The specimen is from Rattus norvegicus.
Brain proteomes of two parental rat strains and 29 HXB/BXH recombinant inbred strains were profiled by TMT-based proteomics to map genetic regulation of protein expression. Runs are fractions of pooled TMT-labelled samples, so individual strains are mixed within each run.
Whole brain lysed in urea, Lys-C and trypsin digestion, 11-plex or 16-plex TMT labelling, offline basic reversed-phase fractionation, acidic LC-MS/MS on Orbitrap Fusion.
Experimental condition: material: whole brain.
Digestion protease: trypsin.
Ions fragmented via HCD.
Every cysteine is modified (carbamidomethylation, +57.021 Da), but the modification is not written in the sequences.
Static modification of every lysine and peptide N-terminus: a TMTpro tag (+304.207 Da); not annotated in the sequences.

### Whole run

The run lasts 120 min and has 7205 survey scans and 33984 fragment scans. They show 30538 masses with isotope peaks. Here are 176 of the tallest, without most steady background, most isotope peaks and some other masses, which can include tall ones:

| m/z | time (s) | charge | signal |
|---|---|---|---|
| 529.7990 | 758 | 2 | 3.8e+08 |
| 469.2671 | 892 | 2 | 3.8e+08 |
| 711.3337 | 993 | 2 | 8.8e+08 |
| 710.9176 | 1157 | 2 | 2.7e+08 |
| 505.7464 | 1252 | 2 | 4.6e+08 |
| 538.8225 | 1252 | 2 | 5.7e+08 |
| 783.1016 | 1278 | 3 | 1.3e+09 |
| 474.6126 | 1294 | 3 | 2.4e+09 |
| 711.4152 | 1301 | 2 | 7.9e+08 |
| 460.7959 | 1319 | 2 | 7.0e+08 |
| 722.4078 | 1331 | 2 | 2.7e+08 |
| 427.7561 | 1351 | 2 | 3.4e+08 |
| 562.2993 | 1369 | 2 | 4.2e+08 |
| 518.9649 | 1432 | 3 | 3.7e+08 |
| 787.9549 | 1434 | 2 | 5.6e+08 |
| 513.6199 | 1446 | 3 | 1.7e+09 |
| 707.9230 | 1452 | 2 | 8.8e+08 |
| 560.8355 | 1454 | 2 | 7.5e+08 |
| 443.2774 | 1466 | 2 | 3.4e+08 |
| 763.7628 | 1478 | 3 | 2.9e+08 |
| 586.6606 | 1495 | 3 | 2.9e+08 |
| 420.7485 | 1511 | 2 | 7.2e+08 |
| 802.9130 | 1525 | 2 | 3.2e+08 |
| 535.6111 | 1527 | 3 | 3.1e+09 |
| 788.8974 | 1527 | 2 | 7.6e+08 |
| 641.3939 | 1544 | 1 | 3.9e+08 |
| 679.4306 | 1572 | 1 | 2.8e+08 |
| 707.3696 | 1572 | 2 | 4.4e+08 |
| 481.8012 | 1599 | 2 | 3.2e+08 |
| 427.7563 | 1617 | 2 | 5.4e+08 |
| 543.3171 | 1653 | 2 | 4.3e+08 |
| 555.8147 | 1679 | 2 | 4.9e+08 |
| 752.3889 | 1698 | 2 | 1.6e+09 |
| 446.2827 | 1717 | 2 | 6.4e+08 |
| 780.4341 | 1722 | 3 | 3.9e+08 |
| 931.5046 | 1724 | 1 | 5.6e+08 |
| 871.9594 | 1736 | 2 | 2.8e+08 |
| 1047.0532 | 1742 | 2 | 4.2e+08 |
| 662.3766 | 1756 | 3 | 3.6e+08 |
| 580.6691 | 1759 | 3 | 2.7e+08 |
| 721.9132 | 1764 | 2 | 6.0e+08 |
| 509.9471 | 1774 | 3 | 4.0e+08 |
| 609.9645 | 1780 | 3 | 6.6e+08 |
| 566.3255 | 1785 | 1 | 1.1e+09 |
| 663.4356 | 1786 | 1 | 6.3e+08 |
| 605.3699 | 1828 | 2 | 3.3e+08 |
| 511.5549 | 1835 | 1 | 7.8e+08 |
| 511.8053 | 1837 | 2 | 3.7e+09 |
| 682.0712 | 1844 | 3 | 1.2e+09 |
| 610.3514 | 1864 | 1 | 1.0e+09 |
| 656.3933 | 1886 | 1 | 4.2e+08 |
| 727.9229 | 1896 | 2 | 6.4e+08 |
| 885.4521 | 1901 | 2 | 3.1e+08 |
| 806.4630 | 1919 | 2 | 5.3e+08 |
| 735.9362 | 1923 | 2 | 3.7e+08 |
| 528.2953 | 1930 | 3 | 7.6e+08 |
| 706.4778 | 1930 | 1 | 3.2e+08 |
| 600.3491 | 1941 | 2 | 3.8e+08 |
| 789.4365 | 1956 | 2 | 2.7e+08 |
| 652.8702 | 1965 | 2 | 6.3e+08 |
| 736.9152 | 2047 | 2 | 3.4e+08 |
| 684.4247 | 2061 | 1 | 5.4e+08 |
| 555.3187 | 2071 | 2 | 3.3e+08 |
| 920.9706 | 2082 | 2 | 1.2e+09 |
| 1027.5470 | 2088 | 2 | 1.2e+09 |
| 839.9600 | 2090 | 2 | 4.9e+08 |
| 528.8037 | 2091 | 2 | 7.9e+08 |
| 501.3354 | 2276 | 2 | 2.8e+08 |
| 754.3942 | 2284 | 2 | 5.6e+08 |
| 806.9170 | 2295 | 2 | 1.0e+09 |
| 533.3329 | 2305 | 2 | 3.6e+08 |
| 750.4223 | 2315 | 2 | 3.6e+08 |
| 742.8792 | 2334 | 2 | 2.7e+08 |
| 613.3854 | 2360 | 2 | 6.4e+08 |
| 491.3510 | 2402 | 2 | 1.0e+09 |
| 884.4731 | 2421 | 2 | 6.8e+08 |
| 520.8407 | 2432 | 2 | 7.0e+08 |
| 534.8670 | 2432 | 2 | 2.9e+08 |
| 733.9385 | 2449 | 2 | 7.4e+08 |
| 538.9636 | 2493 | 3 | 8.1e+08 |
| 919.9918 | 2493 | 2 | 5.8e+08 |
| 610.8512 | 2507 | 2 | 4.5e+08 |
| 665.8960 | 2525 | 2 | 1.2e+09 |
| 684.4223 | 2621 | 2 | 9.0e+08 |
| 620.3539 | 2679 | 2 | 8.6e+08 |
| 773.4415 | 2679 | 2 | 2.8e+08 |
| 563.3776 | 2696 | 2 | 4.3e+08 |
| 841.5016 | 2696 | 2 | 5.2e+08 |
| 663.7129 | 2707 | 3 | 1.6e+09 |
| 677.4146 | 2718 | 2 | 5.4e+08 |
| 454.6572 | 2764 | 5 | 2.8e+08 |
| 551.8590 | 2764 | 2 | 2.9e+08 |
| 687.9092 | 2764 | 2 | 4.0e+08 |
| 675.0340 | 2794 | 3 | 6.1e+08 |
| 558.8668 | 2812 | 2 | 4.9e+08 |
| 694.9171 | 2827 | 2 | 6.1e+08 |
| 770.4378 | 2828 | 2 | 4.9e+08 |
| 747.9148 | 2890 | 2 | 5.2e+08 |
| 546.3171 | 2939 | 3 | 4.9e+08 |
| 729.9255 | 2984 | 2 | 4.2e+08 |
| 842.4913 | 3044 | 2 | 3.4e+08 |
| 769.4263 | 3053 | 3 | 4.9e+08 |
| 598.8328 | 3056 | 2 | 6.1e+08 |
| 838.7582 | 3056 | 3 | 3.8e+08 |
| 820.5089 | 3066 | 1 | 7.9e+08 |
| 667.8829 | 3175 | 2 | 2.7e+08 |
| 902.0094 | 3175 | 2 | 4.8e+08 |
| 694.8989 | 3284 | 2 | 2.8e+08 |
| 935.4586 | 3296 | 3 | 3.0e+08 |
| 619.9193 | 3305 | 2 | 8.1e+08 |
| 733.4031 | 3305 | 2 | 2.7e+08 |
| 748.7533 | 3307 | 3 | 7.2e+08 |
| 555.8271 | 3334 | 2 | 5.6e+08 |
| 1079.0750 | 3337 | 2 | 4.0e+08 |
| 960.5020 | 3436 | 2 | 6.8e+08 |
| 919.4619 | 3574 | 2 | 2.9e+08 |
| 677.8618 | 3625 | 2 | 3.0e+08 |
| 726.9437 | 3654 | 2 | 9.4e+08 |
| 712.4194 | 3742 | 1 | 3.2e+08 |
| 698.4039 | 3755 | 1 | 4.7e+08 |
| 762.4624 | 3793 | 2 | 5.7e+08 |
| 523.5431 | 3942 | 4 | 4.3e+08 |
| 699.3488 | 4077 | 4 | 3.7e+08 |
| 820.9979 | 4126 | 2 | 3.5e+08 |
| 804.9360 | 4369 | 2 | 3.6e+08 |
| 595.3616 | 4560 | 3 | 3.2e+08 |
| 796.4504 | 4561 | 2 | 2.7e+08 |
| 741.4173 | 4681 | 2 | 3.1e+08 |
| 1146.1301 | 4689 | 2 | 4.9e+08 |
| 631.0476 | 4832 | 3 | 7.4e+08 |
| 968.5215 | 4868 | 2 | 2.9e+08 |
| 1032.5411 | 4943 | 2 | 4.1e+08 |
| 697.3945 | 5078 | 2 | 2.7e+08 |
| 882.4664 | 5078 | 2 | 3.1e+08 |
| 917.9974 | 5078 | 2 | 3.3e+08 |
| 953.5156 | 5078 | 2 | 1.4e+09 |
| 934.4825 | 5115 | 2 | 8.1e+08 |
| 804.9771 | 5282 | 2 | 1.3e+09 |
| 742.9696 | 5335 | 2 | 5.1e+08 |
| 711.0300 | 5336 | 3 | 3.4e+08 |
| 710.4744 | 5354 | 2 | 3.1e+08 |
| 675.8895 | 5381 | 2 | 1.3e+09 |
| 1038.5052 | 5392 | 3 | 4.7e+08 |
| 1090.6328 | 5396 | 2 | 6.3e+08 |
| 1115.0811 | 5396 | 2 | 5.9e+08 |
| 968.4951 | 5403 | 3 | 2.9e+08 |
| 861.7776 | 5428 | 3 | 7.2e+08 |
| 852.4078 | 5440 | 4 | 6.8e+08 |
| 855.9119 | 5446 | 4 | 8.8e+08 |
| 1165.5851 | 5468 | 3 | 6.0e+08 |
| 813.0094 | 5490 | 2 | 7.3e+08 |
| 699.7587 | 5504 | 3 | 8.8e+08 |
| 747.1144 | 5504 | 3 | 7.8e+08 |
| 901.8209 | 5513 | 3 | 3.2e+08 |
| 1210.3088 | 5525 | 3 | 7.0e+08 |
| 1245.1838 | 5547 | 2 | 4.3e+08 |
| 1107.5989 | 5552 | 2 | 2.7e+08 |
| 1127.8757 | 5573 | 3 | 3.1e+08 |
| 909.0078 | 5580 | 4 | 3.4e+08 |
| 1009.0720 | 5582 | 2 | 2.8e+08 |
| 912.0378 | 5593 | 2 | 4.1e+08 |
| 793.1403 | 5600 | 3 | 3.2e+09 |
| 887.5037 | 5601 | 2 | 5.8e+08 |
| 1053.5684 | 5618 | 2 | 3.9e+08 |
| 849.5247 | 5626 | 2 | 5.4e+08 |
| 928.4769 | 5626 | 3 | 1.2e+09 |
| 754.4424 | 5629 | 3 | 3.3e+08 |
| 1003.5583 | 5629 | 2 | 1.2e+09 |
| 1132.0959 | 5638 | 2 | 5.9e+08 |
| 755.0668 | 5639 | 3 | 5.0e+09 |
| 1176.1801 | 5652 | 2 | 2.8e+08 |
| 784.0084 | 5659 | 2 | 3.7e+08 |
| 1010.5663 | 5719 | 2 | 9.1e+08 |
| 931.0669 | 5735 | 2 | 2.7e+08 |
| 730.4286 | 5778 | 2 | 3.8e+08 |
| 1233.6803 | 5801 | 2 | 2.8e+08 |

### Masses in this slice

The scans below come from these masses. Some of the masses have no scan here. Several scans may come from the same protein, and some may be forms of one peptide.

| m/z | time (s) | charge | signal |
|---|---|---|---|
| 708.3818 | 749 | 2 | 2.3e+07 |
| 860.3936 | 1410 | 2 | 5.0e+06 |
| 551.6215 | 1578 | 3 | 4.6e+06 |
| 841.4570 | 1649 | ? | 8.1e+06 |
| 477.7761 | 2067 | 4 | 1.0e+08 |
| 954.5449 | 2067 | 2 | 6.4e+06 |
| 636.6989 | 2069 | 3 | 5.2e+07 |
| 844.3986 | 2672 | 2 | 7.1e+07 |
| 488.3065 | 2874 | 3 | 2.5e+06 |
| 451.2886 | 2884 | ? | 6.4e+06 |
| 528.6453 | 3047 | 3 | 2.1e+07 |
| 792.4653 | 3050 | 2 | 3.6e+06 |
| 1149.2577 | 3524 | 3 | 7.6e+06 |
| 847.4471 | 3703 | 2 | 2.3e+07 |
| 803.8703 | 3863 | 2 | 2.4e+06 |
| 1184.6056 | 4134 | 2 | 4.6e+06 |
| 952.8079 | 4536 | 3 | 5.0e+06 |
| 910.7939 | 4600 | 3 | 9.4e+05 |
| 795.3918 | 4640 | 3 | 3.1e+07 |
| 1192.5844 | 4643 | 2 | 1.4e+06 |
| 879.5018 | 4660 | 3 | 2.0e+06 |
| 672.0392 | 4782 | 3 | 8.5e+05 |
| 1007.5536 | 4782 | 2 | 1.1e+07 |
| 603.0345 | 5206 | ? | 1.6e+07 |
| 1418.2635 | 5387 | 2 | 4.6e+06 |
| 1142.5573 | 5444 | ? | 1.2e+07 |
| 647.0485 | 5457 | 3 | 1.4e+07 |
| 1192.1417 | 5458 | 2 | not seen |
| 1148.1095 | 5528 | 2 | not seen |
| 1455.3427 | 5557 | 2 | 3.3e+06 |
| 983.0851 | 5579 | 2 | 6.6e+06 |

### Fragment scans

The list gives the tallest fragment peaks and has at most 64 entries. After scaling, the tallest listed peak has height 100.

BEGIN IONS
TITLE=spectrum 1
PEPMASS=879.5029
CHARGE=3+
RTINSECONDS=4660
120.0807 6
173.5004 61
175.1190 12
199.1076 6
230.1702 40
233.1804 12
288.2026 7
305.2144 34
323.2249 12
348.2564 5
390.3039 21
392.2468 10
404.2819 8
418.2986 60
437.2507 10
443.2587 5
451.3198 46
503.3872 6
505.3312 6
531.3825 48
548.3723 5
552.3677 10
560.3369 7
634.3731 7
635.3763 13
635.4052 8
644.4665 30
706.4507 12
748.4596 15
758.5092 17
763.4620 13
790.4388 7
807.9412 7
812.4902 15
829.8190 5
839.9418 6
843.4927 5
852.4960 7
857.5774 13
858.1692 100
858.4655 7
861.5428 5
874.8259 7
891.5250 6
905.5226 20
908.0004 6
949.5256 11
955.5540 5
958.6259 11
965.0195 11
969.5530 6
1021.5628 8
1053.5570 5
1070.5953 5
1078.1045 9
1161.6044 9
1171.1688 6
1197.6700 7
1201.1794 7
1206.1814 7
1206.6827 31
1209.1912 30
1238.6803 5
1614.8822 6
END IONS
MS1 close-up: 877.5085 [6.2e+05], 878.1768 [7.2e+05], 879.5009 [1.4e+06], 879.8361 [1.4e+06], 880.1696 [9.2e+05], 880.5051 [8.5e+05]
Peptide: LLLNVTPTVRPDADQM(+15.99)TK - 0.99
From: SCY1-like protein 2 (Scyl2, A0A0G2JVC2)
Assignments: whole tag 305.2144, a1 390.3039, b1 418.2986, y1 451.3198, a2 503.3872, b2 531.3825, y2 552.3677, y3-CH4SO 635.4052, b3 644.4665, b10^2+ 706.4507, b4 758.5092, y4-CH4SO 763.4620, y12-CH4SO^2+ 807.9412, b12^2+ 812.4902, y12^2+ 839.9418, b5 857.5774, p-CH4SO^3+ 858.1692, b14^2+ 905.5226, y6-CH4SO 949.5256, b6 958.6259, b15^2+ 969.5530, y16-CH4SO^2+ 1021.5628, y16^2+ 1053.5570, y8-CH4SO 1161.6044, y12-CH4SO 1614.8822

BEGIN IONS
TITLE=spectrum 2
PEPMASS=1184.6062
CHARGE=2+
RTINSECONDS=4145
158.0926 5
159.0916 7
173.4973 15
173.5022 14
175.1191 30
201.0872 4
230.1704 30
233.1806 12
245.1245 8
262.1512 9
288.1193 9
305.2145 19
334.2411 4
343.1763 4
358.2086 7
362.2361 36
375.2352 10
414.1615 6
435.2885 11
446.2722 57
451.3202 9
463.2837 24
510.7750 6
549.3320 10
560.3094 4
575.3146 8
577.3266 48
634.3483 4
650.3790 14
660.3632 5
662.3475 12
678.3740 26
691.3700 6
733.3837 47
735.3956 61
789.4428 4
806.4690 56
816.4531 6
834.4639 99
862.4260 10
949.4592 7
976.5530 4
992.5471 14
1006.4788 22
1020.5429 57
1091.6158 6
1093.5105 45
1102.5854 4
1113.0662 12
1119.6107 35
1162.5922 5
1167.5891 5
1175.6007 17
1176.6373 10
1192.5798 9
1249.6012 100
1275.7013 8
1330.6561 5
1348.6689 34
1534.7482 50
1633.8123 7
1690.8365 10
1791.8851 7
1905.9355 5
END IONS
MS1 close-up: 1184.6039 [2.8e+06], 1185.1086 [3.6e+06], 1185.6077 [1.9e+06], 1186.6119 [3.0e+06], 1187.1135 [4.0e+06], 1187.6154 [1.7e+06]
Peptide: GTNTGVWVGVSGSEASEALSR - 0.99
From: Fatty acid synthase (Fasn, P12785)
Assignments: y1-NH3 158.0926, imm(W) 159.0916, y1 175.1191, int(EA) 201.0872, y2-NH3 245.1245, y2 262.1512, int(SEA) 288.1193, whole tag 305.2145, a1 334.2411, int(GVW) 343.1763, y3-NH3 358.2086, b1 362.2361, y3 375.2352, a2 435.2885, y4 446.2722, b2 463.2837, a3 549.3320, y5 575.3146, b3 577.3266, a4 650.3790, b4-H2O 660.3632, y6 662.3475, b4 678.3740, y7 733.3837, b5 735.3956, a6 806.4690, b6-H2O 816.4531, b6 834.4639, y8 862.4260, y9 949.4592, a7 992.5471, y10 1006.4788, b7 1020.5429, a8 1091.6158, y11 1093.5105, b8-NH3 1102.5854, b8 1119.6107, p-H2O^2+ 1175.6007, b9 1176.6373, y12 1192.5798, y13 1249.6012, b10 1275.7013, y14-H2O 1330.6561, y14 1348.6689, y15 1534.7482, y16 1633.8123, y17 1690.8365, y18 1791.8851, y19 1905.9355

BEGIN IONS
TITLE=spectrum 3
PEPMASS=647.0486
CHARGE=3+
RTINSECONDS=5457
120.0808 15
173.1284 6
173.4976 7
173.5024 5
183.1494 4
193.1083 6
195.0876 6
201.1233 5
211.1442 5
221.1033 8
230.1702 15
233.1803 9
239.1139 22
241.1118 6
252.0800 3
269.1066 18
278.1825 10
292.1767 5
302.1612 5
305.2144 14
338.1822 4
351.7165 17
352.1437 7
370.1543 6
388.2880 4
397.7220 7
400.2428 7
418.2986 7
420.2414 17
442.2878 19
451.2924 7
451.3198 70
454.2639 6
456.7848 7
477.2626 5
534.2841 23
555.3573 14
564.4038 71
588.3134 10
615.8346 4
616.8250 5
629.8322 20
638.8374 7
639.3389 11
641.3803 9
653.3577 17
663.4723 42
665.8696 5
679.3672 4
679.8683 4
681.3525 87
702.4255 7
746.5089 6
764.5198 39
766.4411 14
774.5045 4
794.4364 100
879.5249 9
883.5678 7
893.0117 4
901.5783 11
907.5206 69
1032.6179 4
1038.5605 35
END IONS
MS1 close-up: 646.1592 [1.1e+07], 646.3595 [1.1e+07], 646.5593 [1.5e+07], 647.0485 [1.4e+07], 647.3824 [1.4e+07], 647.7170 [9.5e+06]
Peptide: DGGFLLMHTVLK - 0.99
From: Fatty acid synthase (Fasn, P12785)
Assignments: imm(F) 120.0808, int(TV-CO) 173.1284, int(TV) 201.1233, int(HT-H2O) 221.1033, int(HT) 239.1139, int(MH-CO) 241.1118, int(MH) 269.1066, whole tag 305.2144, int(HTV) 338.1822, int(MHT-H2O) 352.1437, int(MHT) 370.1543, b1 420.2414, y5-H2O^2+ 442.2878, y5^2+ 451.2924, y1 451.3198, b2 477.2626, b3 534.2841, y2 564.4038, b8^2+ 588.3134, b9-H2O^2+ 629.8322, b9^2+ 638.8374, a4 653.3577, y3 663.4723, b10-H2O^2+ 679.3672, b10-H2O^2+ 13C 679.8683, b4 681.3525, y4-H2O 746.5089, y4 764.5198, a5 766.4411, b5 794.4364, a6 879.5249, y5-H2O 883.5678, y5 901.5783, b6 907.5206, y6 1032.6179, b7 1038.5605

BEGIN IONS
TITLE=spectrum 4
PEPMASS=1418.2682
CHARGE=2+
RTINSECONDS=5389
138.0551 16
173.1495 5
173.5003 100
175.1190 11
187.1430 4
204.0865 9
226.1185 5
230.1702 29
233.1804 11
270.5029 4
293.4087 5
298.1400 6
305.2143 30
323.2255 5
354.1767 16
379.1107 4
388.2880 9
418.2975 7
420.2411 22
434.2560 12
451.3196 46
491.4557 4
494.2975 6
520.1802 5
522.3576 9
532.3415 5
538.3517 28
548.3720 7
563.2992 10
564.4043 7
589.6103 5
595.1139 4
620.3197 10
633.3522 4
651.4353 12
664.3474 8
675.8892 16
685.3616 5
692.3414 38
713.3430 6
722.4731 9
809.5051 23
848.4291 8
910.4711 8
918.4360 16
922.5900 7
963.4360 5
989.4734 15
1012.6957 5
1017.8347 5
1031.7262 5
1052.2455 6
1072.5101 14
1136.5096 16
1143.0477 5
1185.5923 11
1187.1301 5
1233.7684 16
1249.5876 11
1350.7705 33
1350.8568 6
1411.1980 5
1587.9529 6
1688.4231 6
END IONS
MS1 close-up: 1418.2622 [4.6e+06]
Peptide: EEEPEAM(+15.99)LPGAQPTLISAISK - 0.99
From: Fatty acid synthase (Fasn, P12785)
Assignments: int(PGA) 226.1185, int(PEA) 298.1400, whole tag 305.2143, int(PGAQ) 354.1767, b1 434.2560, y1 451.3196, y2 538.3517, b2 563.2992, y3 651.4353, a3 664.3474, b3 692.3414, y4 722.4731, y5 809.5051, b5 918.4360, y6 922.5900, b6 989.4734, b7-CH4SO 1072.5101, b7 1136.5096, b8-CH4SO 1185.5923, y9 1233.7684, b8 1249.5876

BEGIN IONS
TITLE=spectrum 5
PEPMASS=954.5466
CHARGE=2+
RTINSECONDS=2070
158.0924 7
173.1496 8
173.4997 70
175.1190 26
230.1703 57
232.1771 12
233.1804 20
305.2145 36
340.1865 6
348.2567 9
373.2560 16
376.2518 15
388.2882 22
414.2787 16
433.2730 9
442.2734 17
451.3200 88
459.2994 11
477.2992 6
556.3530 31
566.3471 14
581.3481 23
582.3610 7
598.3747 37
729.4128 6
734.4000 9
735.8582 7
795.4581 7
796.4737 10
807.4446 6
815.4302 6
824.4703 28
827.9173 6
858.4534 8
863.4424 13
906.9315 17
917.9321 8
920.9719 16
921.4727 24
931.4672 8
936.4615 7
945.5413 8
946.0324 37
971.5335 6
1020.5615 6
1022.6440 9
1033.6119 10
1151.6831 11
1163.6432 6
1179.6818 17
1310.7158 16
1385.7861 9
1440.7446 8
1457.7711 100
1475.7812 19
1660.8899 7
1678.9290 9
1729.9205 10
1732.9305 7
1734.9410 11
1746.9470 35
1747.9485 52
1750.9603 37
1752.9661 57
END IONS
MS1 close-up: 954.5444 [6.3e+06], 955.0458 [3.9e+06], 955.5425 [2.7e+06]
Peptide: HRPELIEYDK - 0.99
From: Alpha-actinin-4 (Actn4, Q9QXQ0)
Assignments: whole tag 305.2145, int(PEL) 340.1865, a1 414.2787, b1 442.2734, y1 451.3200, y2 566.3471, b2-NH3 581.3481, b2 598.3747, y3 729.4128, a4 796.4737, b4-NH3 807.4446, b4 824.4703, y4 858.4534, p-H2O^2+ 945.5413, p-NH3^2+ 946.0324, y5 971.5335, b6-NH3 1033.6119, a7 1151.6831, b7 1179.6818, y8 1310.7158, b9-NH3 1440.7446, b9 1457.7711

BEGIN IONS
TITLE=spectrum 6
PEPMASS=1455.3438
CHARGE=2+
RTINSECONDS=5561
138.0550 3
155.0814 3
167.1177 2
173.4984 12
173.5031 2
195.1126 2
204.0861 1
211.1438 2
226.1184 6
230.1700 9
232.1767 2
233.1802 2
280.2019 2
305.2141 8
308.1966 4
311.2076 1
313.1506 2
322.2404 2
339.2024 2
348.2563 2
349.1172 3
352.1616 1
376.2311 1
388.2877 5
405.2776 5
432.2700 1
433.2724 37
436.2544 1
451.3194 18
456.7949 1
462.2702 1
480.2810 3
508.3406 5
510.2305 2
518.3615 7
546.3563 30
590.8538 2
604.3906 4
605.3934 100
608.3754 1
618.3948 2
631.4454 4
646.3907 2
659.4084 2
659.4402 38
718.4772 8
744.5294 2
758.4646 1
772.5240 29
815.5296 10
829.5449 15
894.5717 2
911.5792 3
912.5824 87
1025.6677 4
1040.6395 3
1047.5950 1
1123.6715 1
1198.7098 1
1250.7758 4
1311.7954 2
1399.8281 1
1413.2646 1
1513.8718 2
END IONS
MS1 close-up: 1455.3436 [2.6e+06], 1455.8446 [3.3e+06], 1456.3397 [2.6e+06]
Peptide: QILLGPNTGLSGGM(+15.99)PGALPPLPGK - 0.99
From: Mitochondrial import receptor subunit TOM22 homolog (Tomm22, Q75Q41)
Assignments: int(GP) 155.0814, int(PP-CO) 167.1177, int(PP) 195.1126, int(LP) 211.1438, int(PGA) 226.1184, whole tag 305.2141, int(LPP) 308.1966, int(PNT) 313.1506, int(PGAL) 339.2024, int(SGGM(+15.99)) 349.1172, a1 405.2776, b1 433.2724, int(PGALP) 436.2544, y1 451.3194, int(PPLPG) 462.2702, y2 508.3406, a2 518.3615, b2 546.3563, y3 605.3934, a3 631.4454, b3 659.4402, y4 718.4772, a4 744.5294, b4 772.5240, y5 815.5296, b5 829.5449, y6 912.5824, y7 1025.6677, b7 1040.6395, b8-H2O 1123.6715, b9 1198.7098, y10 1250.7758, b10 1311.7954

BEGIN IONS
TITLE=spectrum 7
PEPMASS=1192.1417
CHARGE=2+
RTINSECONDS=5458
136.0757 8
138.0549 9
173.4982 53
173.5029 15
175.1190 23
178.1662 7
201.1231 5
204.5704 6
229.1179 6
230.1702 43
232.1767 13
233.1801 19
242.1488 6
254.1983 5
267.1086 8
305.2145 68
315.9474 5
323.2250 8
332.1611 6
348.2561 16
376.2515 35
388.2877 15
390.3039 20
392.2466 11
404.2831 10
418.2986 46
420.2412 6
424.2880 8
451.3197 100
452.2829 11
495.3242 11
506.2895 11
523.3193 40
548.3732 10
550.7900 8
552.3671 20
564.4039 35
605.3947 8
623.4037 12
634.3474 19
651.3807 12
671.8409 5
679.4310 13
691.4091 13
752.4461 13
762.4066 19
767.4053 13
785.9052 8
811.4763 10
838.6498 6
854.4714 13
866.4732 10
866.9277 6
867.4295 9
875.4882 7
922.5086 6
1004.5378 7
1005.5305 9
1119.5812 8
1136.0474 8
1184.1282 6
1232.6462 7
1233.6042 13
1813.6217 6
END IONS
Peptide: SNQQLENDLNLMDIK - 0.99
From: IQ motif containing GTPase activating protein 1 (Iqgap1, A0A8I6AJK7)
Assignments: whole tag 305.2145, b1 392.2466, y1 451.3197, b2 506.2895, y2 564.4039, b3 634.3474, y3 679.4310, b4 762.4066, y12-H2O^2+ 866.4732, b5 875.4882, b6 1004.5378, b8 1233.6042

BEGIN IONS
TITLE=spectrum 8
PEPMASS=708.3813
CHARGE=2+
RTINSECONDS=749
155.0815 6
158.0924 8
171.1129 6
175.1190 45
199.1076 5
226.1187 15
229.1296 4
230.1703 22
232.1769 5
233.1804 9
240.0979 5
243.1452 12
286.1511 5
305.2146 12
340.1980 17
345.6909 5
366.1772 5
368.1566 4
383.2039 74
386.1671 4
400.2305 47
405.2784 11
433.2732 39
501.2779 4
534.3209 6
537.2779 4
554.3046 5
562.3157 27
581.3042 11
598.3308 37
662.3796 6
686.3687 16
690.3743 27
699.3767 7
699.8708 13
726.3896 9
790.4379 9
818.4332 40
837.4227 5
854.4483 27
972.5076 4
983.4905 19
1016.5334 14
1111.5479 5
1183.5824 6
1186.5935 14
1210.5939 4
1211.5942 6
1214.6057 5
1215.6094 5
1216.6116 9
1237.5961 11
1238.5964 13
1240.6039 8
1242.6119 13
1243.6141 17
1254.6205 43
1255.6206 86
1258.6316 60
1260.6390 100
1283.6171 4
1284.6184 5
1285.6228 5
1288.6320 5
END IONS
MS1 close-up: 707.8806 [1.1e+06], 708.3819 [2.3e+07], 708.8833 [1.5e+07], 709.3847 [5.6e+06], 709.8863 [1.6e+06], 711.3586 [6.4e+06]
Peptide: QEQQPTPGAR - 0.99
From: RCG37609 (rCG_37609, A6K813)
Assignments: int(PG) 155.0815, y1-NH3 158.0924, int(PT-CO) 171.1129, y1 175.1190, int(PT) 199.1076, int(QP) 226.1187, y2-NH3 229.1296, y3-NH3 286.1511, whole tag 305.2146, int(EQQ-H2O) 368.1566, y4-NH3 383.2039, int(EQQ) 386.1671, y4 400.2305, a1 405.2784, b1 433.2732, y5 501.2779, a2 534.3209, b2 562.3157, y6-NH3 581.3042, y6 598.3308, a3 662.3796, b3 690.3743, p-H2O^2+ 699.3767, p-NH3^2+ 699.8708, y7 726.3896, a4 790.4379, b4 818.4332, y8-NH3 837.4227, y8 854.4483, y9 983.4905, b6 1016.5334

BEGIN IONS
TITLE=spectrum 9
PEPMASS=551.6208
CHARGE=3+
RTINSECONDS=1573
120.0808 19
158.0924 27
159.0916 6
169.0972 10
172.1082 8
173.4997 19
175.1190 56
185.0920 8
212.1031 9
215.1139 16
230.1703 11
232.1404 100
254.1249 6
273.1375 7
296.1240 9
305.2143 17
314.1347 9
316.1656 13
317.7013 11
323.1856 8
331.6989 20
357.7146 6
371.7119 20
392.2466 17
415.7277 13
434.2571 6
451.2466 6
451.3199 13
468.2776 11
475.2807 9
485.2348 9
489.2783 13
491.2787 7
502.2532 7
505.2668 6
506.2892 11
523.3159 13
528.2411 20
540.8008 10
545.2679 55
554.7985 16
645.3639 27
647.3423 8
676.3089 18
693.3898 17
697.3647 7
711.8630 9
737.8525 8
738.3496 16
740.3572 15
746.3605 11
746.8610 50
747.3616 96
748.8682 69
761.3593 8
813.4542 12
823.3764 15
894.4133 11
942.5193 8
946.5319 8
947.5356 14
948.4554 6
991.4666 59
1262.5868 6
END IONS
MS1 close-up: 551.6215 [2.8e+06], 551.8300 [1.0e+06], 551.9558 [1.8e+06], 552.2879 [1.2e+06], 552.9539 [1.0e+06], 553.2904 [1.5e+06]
Peptide: SNRPAFMPSEGR - 0.99
From: Alpha-actinin-4 (Actn4, Q9QXQ0) (or a close relative)
Assignments: imm(F) 120.0808, y1-NH3 158.0924, int(PA) 169.0972, y1 175.1190, int(PS) 185.0920, y2-NH3 215.1139, y2 232.1404, y5^2+ 273.1375, int(PSE-H2O) 296.1240, whole tag 305.2143, int(PSE) 314.1347, int(PAF) 316.1656, b3-NH3^2+ 323.1856, b3^2+ 331.6989, b4-NH3^2+ 371.7119, b1 392.2466, b6^2+ 489.2783, b2 506.2892, y5-NH3 528.2411, y5 545.2679, b7^2+ 554.7985, b3-NH3 645.3639, y6 676.3089, b5-NH3 813.4542, y7 823.3764, y8 894.4133, y9 991.4666

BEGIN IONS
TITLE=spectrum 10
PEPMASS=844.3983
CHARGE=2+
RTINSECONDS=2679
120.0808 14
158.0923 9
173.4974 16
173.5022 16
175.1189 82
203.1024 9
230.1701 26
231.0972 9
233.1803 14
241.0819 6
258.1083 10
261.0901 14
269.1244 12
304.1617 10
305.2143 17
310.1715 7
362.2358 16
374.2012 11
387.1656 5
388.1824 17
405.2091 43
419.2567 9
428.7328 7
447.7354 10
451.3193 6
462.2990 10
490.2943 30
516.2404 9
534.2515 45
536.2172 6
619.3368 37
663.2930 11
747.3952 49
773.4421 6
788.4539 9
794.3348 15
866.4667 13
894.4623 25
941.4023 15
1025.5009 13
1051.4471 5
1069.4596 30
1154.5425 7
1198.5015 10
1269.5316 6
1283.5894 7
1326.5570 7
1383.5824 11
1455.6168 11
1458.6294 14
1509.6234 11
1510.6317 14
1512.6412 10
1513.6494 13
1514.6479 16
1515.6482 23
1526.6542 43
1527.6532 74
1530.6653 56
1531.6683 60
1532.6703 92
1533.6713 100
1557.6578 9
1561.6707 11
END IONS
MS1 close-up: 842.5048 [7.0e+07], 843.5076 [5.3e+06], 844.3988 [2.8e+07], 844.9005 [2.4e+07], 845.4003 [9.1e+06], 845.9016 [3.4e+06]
Peptide: GGAEQFMEETER - 0.99
From: T-complex protein 1 subunit eta (Cct7, A0A8I6AR12)
Assignments: imm(F) 120.0808, y1-NH3 158.0923, y1 175.1189, int(ET-CO) 203.1024, int(ET) 231.0972, int(EQ) 258.1083, int(ME) 261.0901, y2 304.1617, whole tag 305.2143, b1 362.2358, y3-NH3 388.1824, y3 405.2091, b2 419.2567, a3 462.2990, b3 490.2943, y4-H2O 516.2404, y4 534.2515, int(EQFM) 536.2172, b4 619.3368, y5 663.2930, b5 747.3952, y6 794.3348, a6 866.4667, b6 894.4623, y7 941.4023, b7 1025.5009, y8-H2O 1051.4471, y8 1069.4596, b8 1154.5425, y9 1198.5015, y10 1269.5316, b9 1283.5894, y11 1326.5570

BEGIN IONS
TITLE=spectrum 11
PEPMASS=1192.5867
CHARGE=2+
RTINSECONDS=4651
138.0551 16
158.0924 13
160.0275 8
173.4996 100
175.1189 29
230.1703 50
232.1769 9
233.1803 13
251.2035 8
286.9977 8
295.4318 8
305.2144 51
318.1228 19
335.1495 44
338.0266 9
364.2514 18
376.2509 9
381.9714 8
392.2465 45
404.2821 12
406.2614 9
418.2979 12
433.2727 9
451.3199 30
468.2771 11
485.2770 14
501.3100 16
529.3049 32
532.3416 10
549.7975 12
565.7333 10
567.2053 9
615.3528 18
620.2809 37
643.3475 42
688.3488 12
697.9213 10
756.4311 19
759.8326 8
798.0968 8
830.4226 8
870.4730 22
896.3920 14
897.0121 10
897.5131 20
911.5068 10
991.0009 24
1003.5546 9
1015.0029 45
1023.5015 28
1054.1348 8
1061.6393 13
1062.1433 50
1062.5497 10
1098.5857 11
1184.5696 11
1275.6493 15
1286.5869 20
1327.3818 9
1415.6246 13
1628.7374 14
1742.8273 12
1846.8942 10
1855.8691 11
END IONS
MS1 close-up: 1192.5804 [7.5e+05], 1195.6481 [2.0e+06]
Peptide: SHNLNVEYNIFEGVECR - 0.99
From: Dihydropyrimidinase-related protein 4 (Dpysl4, Q62951)
Assignments: y1-NH3 158.0924, y1 175.1189, whole tag 305.2144, y2-NH3 318.1228, y2 335.1495, a1 364.2514, b1 392.2465, a2 501.3100, b2 529.3049, a3 615.3528, y5 620.2809, b3 643.3475, b9^2+ 688.3488, b4 756.4311, b5 870.4730, y7 896.3920, b7 1098.5857, y10 1286.5869, y11 1415.6246, y13 1628.7374, y15 1855.8691

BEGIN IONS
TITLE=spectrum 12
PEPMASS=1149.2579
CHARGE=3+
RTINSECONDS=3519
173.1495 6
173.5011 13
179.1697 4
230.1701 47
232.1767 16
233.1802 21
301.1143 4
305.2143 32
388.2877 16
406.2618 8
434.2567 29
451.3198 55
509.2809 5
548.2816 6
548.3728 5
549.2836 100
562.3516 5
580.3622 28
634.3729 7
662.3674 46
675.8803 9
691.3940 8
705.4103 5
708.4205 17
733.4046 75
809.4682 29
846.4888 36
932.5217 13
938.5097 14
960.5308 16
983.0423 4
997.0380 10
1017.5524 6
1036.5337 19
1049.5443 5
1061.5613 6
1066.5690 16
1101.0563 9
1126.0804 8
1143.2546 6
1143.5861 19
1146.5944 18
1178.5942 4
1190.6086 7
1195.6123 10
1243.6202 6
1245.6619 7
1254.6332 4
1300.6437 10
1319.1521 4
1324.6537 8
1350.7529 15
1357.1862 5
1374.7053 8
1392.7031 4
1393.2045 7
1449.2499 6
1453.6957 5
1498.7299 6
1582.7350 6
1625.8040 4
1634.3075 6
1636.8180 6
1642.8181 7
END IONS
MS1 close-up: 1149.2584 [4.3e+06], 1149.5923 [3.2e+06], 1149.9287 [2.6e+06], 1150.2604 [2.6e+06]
Peptide: EDIAINGEVEGKEEEEQETQEK - 0.99
From: Neurofilament medium polypeptide (Nefm, P12839)
Assignments: int(NGE) 301.1143, whole tag 305.2143, a1 406.2618, b1 434.2567, y1 451.3198, b2 549.2836, y2-H2O 562.3516, y2 580.3622, a3 634.3729, b3 662.3674, y3-NH3 691.3940, a4 705.4103, y3 708.4205, b4 733.4046, y4 809.4682, b5 846.4888, b12^2+ 932.5217, y5 938.5097, b6 960.5308, b13^2+ 997.0380, b7 1017.5524, y12^2+ 1036.5337, y6-NH3 1049.5443, b14^2+ 1061.5613, y6 1066.5690, y13^2+ 1101.0563, b15^2+ 1126.0804, p-H2O^3+ 1143.2546, p-NH3^3+ 1143.5861, b8 1146.5944, y7-NH3 1178.5942, b16^2+ 1190.6086, y7 1195.6123, y16^2+ 1243.6202, b9 1245.6619, b17^2+ 1254.6332, y17^2+ 1300.6437, b18^2+ 1319.1521, y8 1324.6537, y18^2+ 1357.1862, b10 1374.7053, y19^2+ 1392.7031, y19^2+ 13C 1393.2045, y20^2+ 1449.2499, y9 1453.6957, y10 1582.7350

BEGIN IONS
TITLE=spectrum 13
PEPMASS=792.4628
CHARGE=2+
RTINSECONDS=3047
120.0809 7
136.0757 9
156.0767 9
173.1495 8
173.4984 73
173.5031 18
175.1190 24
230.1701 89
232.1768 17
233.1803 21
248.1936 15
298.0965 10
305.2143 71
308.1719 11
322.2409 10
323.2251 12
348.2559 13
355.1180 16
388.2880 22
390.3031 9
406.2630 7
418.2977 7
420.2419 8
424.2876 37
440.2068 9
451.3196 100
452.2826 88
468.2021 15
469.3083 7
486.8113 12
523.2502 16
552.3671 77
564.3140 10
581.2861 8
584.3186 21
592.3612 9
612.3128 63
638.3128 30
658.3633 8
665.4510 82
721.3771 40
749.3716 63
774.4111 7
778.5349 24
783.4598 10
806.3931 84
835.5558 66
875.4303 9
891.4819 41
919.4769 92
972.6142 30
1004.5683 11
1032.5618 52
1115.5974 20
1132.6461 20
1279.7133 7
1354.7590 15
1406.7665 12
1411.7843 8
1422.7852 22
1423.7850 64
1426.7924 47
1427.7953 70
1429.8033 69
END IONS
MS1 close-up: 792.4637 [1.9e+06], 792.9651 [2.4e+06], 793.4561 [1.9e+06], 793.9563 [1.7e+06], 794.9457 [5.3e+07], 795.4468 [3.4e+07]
Peptide: FCHGILTK - 0.99
From: Golgi apparatus protein 1 (Glg1, Q62638)
Assignments: imm(F) 120.0809, int(CH) 298.0965, whole tag 305.2143, int(HGI) 308.1719, int(CHG) 355.1180, a1 424.2876, y1 451.3196, b1 452.2826, int(CHGI) 468.2021, y6^2+ 486.8113, y2 552.3671, a2 584.3186, b2 612.3128, y3 665.4510, a3 721.3771, b3 749.3716, y4 778.5349, p-H2O^2+ 783.4598, b4 806.3931, y5 835.5558, a5 891.4819, b5 919.4769, y6 972.6142, a6 1004.5683, b6 1032.5618, b7-H2O 1115.5974, y7 1132.6461

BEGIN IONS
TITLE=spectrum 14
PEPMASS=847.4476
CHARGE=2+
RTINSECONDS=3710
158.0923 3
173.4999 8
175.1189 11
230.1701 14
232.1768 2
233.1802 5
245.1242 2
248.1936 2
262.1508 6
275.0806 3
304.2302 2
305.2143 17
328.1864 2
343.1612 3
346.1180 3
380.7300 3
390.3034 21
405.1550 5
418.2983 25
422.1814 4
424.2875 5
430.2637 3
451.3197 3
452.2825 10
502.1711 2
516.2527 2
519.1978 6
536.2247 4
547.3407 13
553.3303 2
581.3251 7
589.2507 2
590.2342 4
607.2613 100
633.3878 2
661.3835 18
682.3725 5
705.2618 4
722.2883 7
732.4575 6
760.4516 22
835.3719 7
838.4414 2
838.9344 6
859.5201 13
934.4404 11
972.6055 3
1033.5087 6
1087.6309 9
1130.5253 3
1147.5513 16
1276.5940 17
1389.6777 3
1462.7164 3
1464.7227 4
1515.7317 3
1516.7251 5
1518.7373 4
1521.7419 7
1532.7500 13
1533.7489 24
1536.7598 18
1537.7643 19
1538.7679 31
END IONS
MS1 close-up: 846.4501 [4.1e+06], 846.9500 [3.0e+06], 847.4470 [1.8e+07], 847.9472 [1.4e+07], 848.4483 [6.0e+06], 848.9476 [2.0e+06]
Peptide: IENVVLDANCSR - 0.99
From: Polyadenylate-binding protein-interacting protein 1 (Paip1, A0A0G2JVP5)
Assignments: y1-NH3 158.0923, y1 175.1189, y2-NH3 245.1242, y2 262.1508, int(NC) 275.0806, whole tag 305.2143, int(VLD) 328.1864, int(ENV) 343.1612, int(ANC) 346.1180, a1 390.3034, y3-NH3 405.1550, b1 418.2983, y3 422.1814, y4-NH3 519.1978, y4 536.2247, b2 547.3407, y5-H2O 589.2507, y5-NH3 590.2342, y5 607.2613, a3 633.3878, b3 661.3835, y6-NH3 705.2618, y6 722.2883, a4 732.4575, b4 760.4516, y7 835.3719, p-H2O^2+ 838.4414, p-NH3^2+ 838.9344, b5 859.5201, y8 934.4404, b6 972.6055, y9 1033.5087, b7 1087.6309, y10-NH3 1130.5253, y10 1147.5513, y11 1276.5940

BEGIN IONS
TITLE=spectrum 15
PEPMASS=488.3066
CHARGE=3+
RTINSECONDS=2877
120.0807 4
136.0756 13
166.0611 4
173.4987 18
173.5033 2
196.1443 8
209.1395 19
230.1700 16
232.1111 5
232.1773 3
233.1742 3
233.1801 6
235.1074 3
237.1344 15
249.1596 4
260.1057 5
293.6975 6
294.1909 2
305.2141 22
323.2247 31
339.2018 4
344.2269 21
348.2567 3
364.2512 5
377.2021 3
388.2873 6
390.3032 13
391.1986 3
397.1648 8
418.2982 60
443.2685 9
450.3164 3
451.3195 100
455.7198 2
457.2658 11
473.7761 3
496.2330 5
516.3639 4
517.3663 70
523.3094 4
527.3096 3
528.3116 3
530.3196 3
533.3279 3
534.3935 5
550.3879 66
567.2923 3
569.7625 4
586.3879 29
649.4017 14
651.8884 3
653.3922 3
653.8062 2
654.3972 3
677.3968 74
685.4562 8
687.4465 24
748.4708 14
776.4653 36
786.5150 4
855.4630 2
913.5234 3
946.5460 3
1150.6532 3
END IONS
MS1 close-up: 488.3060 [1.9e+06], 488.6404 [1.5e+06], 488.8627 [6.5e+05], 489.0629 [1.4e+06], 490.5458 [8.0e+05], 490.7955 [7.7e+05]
Peptide: LVCVHVK - 0.99
From: Integrin alpha-7 (Itga7, Q63258)
Assignments: int(VH-CO) 209.1395, int(VC-CO) 232.1111, int(VH) 237.1344, int(VC) 260.1057, whole tag 305.2141, y3^2+ 344.2269, a1 390.3032, int(CVH) 397.1648, b1 418.2982, y1 451.3195, b5^2+ 457.2658, y5^2+ 473.7761, int(VCVH) 496.2330, b2 517.3663, y6^2+ 523.3094, y2 550.3879, a3 649.4017, b3 677.3968, y3 687.4465, a4 748.4708, b4 776.4653, y4 786.5150, b5 913.5234, y5 946.5460

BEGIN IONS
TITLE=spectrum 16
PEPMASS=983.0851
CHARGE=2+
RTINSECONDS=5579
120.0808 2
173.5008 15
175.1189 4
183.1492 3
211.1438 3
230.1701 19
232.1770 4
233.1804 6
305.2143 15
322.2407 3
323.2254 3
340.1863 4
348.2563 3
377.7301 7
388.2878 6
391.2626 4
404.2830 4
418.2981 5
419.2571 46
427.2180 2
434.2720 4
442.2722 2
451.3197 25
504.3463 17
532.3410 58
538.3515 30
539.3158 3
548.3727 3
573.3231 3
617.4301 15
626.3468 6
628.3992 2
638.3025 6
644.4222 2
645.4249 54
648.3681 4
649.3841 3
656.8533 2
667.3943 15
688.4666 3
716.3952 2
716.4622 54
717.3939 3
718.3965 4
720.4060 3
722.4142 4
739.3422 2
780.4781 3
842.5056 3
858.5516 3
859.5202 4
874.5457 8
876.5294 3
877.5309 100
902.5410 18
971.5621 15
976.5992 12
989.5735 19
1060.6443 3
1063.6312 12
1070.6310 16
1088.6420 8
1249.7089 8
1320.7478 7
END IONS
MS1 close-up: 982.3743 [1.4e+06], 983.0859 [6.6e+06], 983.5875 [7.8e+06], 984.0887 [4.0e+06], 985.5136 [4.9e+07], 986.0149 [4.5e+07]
Peptide: NLIAWSVPLESK - 0.99
From: S-phase cyclin A-associated protein in the ER (Scaper, A0ABK0M1U7)
Assignments: int(PL-CO) 183.1492, int(PL) 211.1438, whole tag 305.2143, int(PLE) 340.1863, a1 391.2626, b1 419.2571, int(PLES) 427.2180, y1 451.3197, a2 504.3463, b2 532.3410, y2 538.3515, a3 617.4301, b3-NH3 628.3992, b3 645.4249, y3-H2O 649.3841, y3 667.3943, a4 688.4666, b4 716.4622, y4 780.4781, y5-H2O 859.5202, a5 874.5457, y5 877.5309, b5 902.5410, b6-H2O 971.5621, y6 976.5992, b6 989.5735, a7 1060.6443, y7 1063.6312, b7-H2O 1070.6310, b7 1088.6420, y8 1249.7089, y9 1320.7478

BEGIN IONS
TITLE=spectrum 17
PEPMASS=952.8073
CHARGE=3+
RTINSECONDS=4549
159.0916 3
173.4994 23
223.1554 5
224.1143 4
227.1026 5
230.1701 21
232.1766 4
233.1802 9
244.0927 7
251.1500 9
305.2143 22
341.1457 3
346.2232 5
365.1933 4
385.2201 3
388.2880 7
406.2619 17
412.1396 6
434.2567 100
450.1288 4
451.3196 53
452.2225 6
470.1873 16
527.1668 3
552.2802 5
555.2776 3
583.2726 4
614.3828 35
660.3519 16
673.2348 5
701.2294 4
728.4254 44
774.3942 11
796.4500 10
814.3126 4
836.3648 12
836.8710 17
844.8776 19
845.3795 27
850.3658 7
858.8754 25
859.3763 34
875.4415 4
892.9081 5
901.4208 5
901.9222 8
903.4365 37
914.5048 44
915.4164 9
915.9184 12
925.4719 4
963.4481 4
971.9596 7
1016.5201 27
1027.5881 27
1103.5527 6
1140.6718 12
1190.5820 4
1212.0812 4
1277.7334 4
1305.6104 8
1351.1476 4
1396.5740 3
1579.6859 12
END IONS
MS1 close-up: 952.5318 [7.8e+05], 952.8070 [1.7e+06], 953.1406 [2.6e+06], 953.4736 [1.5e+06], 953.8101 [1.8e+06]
Peptide: EPENEISSDCNHLLWNYK - 0.99
From: Golgi apparatus protein 1 (Glg1, Q62638)
Assignments: imm(W) 159.0916, int(HL-CO) 223.1554, int(PE) 227.1026, int(EN) 244.0927, int(HL) 251.1500, whole tag 305.2143, int(PEN) 341.1457, int(NHL) 365.1933, a1 406.2619, int(CNH) 412.1396, b1 434.2567, int(SSDC) 450.1288, y1 451.3196, int(PENE) 470.1873, int(DCNH) 527.1668, int(PENEI) 583.2726, y2 614.3828, b3 660.3519, y3 728.4254, b4 774.3942, b12-NH3^2+ 850.3658, b12^2+ 858.8754, b12^2+ 13C 859.3763, a5 875.4415, b5 903.4365, y4 914.5048, b13^2+ 915.4164, b13^2+ 13C 915.9184, b14-NH3^2+ 963.4481, b14^2+ 971.9596, b6 1016.5201, y5 1027.5881, b7 1103.5527, y6 1140.6718, b8 1190.5820, y17^2+ 1212.0812, y7 1277.7334, b9 1305.6104, b11 1579.6859

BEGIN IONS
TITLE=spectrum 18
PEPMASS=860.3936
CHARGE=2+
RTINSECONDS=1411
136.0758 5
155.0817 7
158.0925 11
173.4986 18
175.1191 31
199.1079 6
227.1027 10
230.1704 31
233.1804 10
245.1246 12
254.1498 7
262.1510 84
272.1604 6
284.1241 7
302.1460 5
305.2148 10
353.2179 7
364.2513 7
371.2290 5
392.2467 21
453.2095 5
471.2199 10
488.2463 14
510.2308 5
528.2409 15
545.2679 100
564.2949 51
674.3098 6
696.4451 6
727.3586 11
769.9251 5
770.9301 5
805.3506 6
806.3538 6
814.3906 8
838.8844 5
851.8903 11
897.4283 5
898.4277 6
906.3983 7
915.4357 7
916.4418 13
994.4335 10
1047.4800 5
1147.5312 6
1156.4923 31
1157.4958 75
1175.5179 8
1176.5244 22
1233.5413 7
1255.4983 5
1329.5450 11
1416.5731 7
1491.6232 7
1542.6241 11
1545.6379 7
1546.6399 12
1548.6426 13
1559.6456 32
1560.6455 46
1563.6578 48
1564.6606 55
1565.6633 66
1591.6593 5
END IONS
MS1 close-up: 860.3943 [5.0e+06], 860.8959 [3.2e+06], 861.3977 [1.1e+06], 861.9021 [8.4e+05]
Peptide: SGDYSTMEGPESR - 0.99
From: Rho GTPase-activating protein 39 (Arhgap39, A6HSD4)
Assignments: imm(Y) 136.0758, int(GP) 155.0817, y1-NH3 158.0925, y1 175.1191, int(PE-CO) 199.1079, int(PE) 227.1027, y2-NH3 245.1246, y2 262.1510, int(EGP) 284.1241, whole tag 305.2148, a1 364.2513, b1 392.2467, y4-NH3 471.2199, y4 488.2463, y5-NH3 528.2409, y5 545.2679, b3 564.2949, y6 674.3098, b4 727.3586, y7 805.3506, b5 814.3906, b6-H2O 897.4283, y8 906.3983, b6 915.4357, a8 1147.5312, y10 1156.4923, b8 1175.5179

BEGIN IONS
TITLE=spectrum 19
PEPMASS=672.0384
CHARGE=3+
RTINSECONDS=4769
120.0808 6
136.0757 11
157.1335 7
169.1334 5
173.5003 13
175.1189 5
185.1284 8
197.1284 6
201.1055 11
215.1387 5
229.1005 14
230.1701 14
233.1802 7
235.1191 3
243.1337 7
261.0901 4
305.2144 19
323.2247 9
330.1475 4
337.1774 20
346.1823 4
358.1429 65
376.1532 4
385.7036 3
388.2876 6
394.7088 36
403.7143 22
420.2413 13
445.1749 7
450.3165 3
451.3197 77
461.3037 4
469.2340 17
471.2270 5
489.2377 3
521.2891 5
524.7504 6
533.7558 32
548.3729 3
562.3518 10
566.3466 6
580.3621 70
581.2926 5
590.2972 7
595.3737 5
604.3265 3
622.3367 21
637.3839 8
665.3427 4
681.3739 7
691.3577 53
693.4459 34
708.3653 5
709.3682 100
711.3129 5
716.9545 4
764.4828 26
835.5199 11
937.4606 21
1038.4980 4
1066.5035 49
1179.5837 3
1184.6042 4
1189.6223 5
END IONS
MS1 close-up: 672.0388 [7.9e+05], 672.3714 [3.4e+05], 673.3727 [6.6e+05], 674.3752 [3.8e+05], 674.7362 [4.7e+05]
Peptide: DTTSPMELAALEK - 0.99
From: Phosphofurin acidic cluster sorting protein 1 (Pacs1, O88588)
Assignments: int(LA-CO) 157.1335, int(LA) 185.1284, int(PM-CO) 201.1055, int(EL-CO) 215.1387, int(PM) 229.1005, int(EL) 243.1337, int(ME) 261.0901, whole tag 305.2144, int(PME) 358.1429, b1 420.2413, int(SPME) 445.1749, y1 451.3197, int(PMEL) 471.2270, b2 521.2891, y2-H2O 562.3518, y2 580.3621, b3-H2O 604.3265, b3 622.3367, a4 681.3739, b4-H2O 691.3577, y3 693.4459, b4 709.3682, y4 764.4828, y5 835.5199, b6 937.4606, b7 1066.5035, b8 1179.5837

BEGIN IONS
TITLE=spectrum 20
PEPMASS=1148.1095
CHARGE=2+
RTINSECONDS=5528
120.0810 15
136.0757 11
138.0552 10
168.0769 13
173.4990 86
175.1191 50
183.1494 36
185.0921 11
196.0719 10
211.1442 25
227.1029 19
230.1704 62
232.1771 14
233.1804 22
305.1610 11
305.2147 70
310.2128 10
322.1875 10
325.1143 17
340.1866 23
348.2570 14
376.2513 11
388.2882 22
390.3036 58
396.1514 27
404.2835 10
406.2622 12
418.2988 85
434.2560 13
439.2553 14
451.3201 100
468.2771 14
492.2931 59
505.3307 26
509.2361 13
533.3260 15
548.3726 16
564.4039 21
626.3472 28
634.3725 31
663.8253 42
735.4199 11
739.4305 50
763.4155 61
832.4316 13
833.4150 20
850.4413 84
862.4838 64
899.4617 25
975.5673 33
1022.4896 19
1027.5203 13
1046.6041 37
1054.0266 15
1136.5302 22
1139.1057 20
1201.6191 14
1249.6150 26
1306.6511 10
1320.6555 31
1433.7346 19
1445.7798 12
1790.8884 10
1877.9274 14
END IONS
Peptide: LSEEVLALNGDQTEGIFR - 0.99
From: Rho GTPase-activating protein 39 (Arhgap39, A6HSD4)
Assignments: imm(F) 120.0810, y1 175.1191, y2-NH3 305.1610, whole tag 305.2147, y2 322.1875, a1 390.3036, b1 418.2988, y4 492.2931, b2 505.3307, b3 634.3725, a4 735.4199, b4 763.4155, y7-H2O 832.4316, y7-NH3 833.4150, y7 850.4413, b5 862.4838, b6 975.5673, y9 1022.4896, b7 1046.6041, y10 1136.5302, p-H2O^2+ 1139.1057, y11 1249.6150, y12 1320.6555, y13 1433.7346, b11 1445.7798, y16 1790.8884, y17 1877.9274

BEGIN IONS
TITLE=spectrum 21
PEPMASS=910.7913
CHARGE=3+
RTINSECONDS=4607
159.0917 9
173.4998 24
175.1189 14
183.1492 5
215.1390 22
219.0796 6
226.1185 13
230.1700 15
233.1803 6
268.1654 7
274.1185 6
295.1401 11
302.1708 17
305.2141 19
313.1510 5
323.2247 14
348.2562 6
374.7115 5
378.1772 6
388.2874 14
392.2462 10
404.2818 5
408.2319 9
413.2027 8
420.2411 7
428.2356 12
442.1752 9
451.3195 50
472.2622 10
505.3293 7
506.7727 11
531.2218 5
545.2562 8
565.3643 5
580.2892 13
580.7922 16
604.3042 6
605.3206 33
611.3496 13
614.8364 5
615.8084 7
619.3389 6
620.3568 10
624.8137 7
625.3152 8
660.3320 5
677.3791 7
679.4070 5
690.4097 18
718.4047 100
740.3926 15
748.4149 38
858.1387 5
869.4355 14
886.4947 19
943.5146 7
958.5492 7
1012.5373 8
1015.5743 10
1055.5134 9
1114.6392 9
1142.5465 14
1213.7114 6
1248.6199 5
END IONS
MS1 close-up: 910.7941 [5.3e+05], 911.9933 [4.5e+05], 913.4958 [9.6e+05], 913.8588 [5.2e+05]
Peptide: DANLPAGSM(+15.99)AAVGLSWEECK - 0.99
From: Fatty acid synthase (Fasn, P12785)
Assignments: imm(W) 159.0917, int(PAG) 226.1185, whole tag 305.2141, int(PAGS) 313.1510, a1 392.2462, b1 420.2411, y1 451.3195, int(PAGSM(+15.99)A) 531.2218, b3 605.3206, y2 611.3496, a4 690.4097, b4 718.4047, y3 740.3926, y4 869.4355, b6 886.4947, b7 943.5146, b8-H2O 1012.5373, y5 1055.5134, y6 1142.5465, b10 1248.6199

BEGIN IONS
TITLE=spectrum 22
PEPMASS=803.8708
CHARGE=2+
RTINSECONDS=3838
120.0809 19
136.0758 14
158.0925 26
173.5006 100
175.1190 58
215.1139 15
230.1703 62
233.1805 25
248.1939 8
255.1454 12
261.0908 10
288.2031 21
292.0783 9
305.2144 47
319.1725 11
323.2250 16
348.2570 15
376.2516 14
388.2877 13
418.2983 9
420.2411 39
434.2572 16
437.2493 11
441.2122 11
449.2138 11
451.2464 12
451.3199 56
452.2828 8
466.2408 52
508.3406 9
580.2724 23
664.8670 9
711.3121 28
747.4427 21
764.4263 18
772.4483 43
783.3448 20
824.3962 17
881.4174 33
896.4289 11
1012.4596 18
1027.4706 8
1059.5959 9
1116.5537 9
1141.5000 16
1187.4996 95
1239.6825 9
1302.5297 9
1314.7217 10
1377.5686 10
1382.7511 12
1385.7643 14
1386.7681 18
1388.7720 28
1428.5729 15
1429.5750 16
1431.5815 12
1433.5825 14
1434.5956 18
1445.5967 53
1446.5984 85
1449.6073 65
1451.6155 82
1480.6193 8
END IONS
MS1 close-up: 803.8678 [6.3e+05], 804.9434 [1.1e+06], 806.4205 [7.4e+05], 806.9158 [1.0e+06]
Peptide: DCMLGMEFSGR - 0.99
From: Fatty acid synthase (Fasn, P12785)
Assignments: imm(F) 120.0809, y1-NH3 158.0925, y1 175.1190, y2-NH3 215.1139, whole tag 305.2144, y3 319.1725, b1 420.2411, y4-NH3 449.2138, y4 466.2408, b2 580.2724, b3 711.3121, y7 783.3448, b4 824.3962, b5 881.4174, y8 896.4289, b6 1012.4596, y9 1027.4706, b7 1141.5000, y10 1187.4996

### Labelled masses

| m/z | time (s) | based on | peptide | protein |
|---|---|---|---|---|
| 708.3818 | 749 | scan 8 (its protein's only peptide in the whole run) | QEQQPTPGAR | RCG37609 (A6K813) (rests on one peptide) |
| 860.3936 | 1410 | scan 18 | SGDYSTMEGPESR | Arhgap39 |
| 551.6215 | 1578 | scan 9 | SNRPAFMPSEGR | Actn4 (or a close relative) |
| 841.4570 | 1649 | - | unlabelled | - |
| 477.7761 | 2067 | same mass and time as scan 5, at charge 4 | HRPELIEYDK | Actn4 |
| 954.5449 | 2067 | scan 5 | HRPELIEYDK | Actn4 |
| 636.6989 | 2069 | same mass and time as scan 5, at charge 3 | HRPELIEYDK | Actn4 |
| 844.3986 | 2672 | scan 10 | GGAEQFMEETER | Cct7 |
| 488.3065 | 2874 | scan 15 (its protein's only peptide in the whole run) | LVCVHVK | Itga7 (rests on one peptide) |
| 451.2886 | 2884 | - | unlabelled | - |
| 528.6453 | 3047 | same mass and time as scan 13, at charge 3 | FCHGILTK | Glg1 |
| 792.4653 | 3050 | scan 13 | FCHGILTK | Glg1 |
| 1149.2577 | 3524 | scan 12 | EDIAINGEVEGKEEEEQETQEK | Nefm |
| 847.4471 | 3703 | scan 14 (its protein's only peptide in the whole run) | IENVVLDANCSR | Paip1 (rests on one peptide) |
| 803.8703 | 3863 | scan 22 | DCMLGMEFSGR | Fasn |
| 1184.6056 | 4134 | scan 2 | GTNTGVWVGVSGSEASEALSR | Fasn |
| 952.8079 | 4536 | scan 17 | EPENEISSDCNHLLWNYK | Glg1 |
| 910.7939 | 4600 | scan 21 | DANLPAGSM(+15.99)AAVGLSWEECK | Fasn |
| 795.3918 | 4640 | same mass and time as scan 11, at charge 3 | SHNLNVEYNIFEGVECR | Dpysl4 |
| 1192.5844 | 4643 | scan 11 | SHNLNVEYNIFEGVECR | Dpysl4 |
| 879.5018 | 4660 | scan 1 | LLLNVTPTVRPDADQM(+15.99)TK | Scyl2 |
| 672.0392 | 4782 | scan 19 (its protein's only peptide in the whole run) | DTTSPMELAALEK | Pacs1 (rests on one peptide) |
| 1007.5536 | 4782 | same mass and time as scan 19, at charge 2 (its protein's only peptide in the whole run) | DTTSPMELAALEK | Pacs1 (rests on one peptide) |
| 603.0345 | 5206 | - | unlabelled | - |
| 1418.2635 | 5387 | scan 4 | EEEPEAM(+15.99)LPGAQPTLISAISK | Fasn |
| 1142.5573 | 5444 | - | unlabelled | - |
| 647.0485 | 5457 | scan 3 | DGGFLLMHTVLK | Fasn |
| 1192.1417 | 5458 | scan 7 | SNQQLENDLNLMDIK | Iqgap1 |
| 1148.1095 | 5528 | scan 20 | LSEEVLALNGDQTEGIFR | Arhgap39 |
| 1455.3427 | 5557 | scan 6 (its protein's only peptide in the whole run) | QILLGPNTGLSGGM(+15.99)PGALPPLPGK | Tomm22 (rests on one peptide) |
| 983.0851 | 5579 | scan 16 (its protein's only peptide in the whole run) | NLIAWSVPLESK | Scaper (rests on one peptide) |

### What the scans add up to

- Scans 2, 3, 4, 21 and 22: 5 peptides of Fatty acid synthase (Fasn, P12785). These scans cover residues 102-122, 612-631, 1333-1344, 1590-1600 and 1852-1872 of its 2505 residues.
- Scans 5 and 9: 2 peptides of Alpha-actinin-4 (Actn4, Q9QXQ0). These scans cover residues 205-214 and 367-378 of its 911 residues. 1 of the peptides could also come from a close relative.
- Scans 13 and 17: 2 peptides of Golgi apparatus protein 1 (Glg1, Q62638). These scans cover residues 138-155 and 941-948 of its 1171 residues.
- Scans 18 and 20: 2 peptides of Rho GTPase-activating protein 39 (Arhgap39, A6HSD4). These scans cover residues 443-455 and 941-958 of its 1203 residues.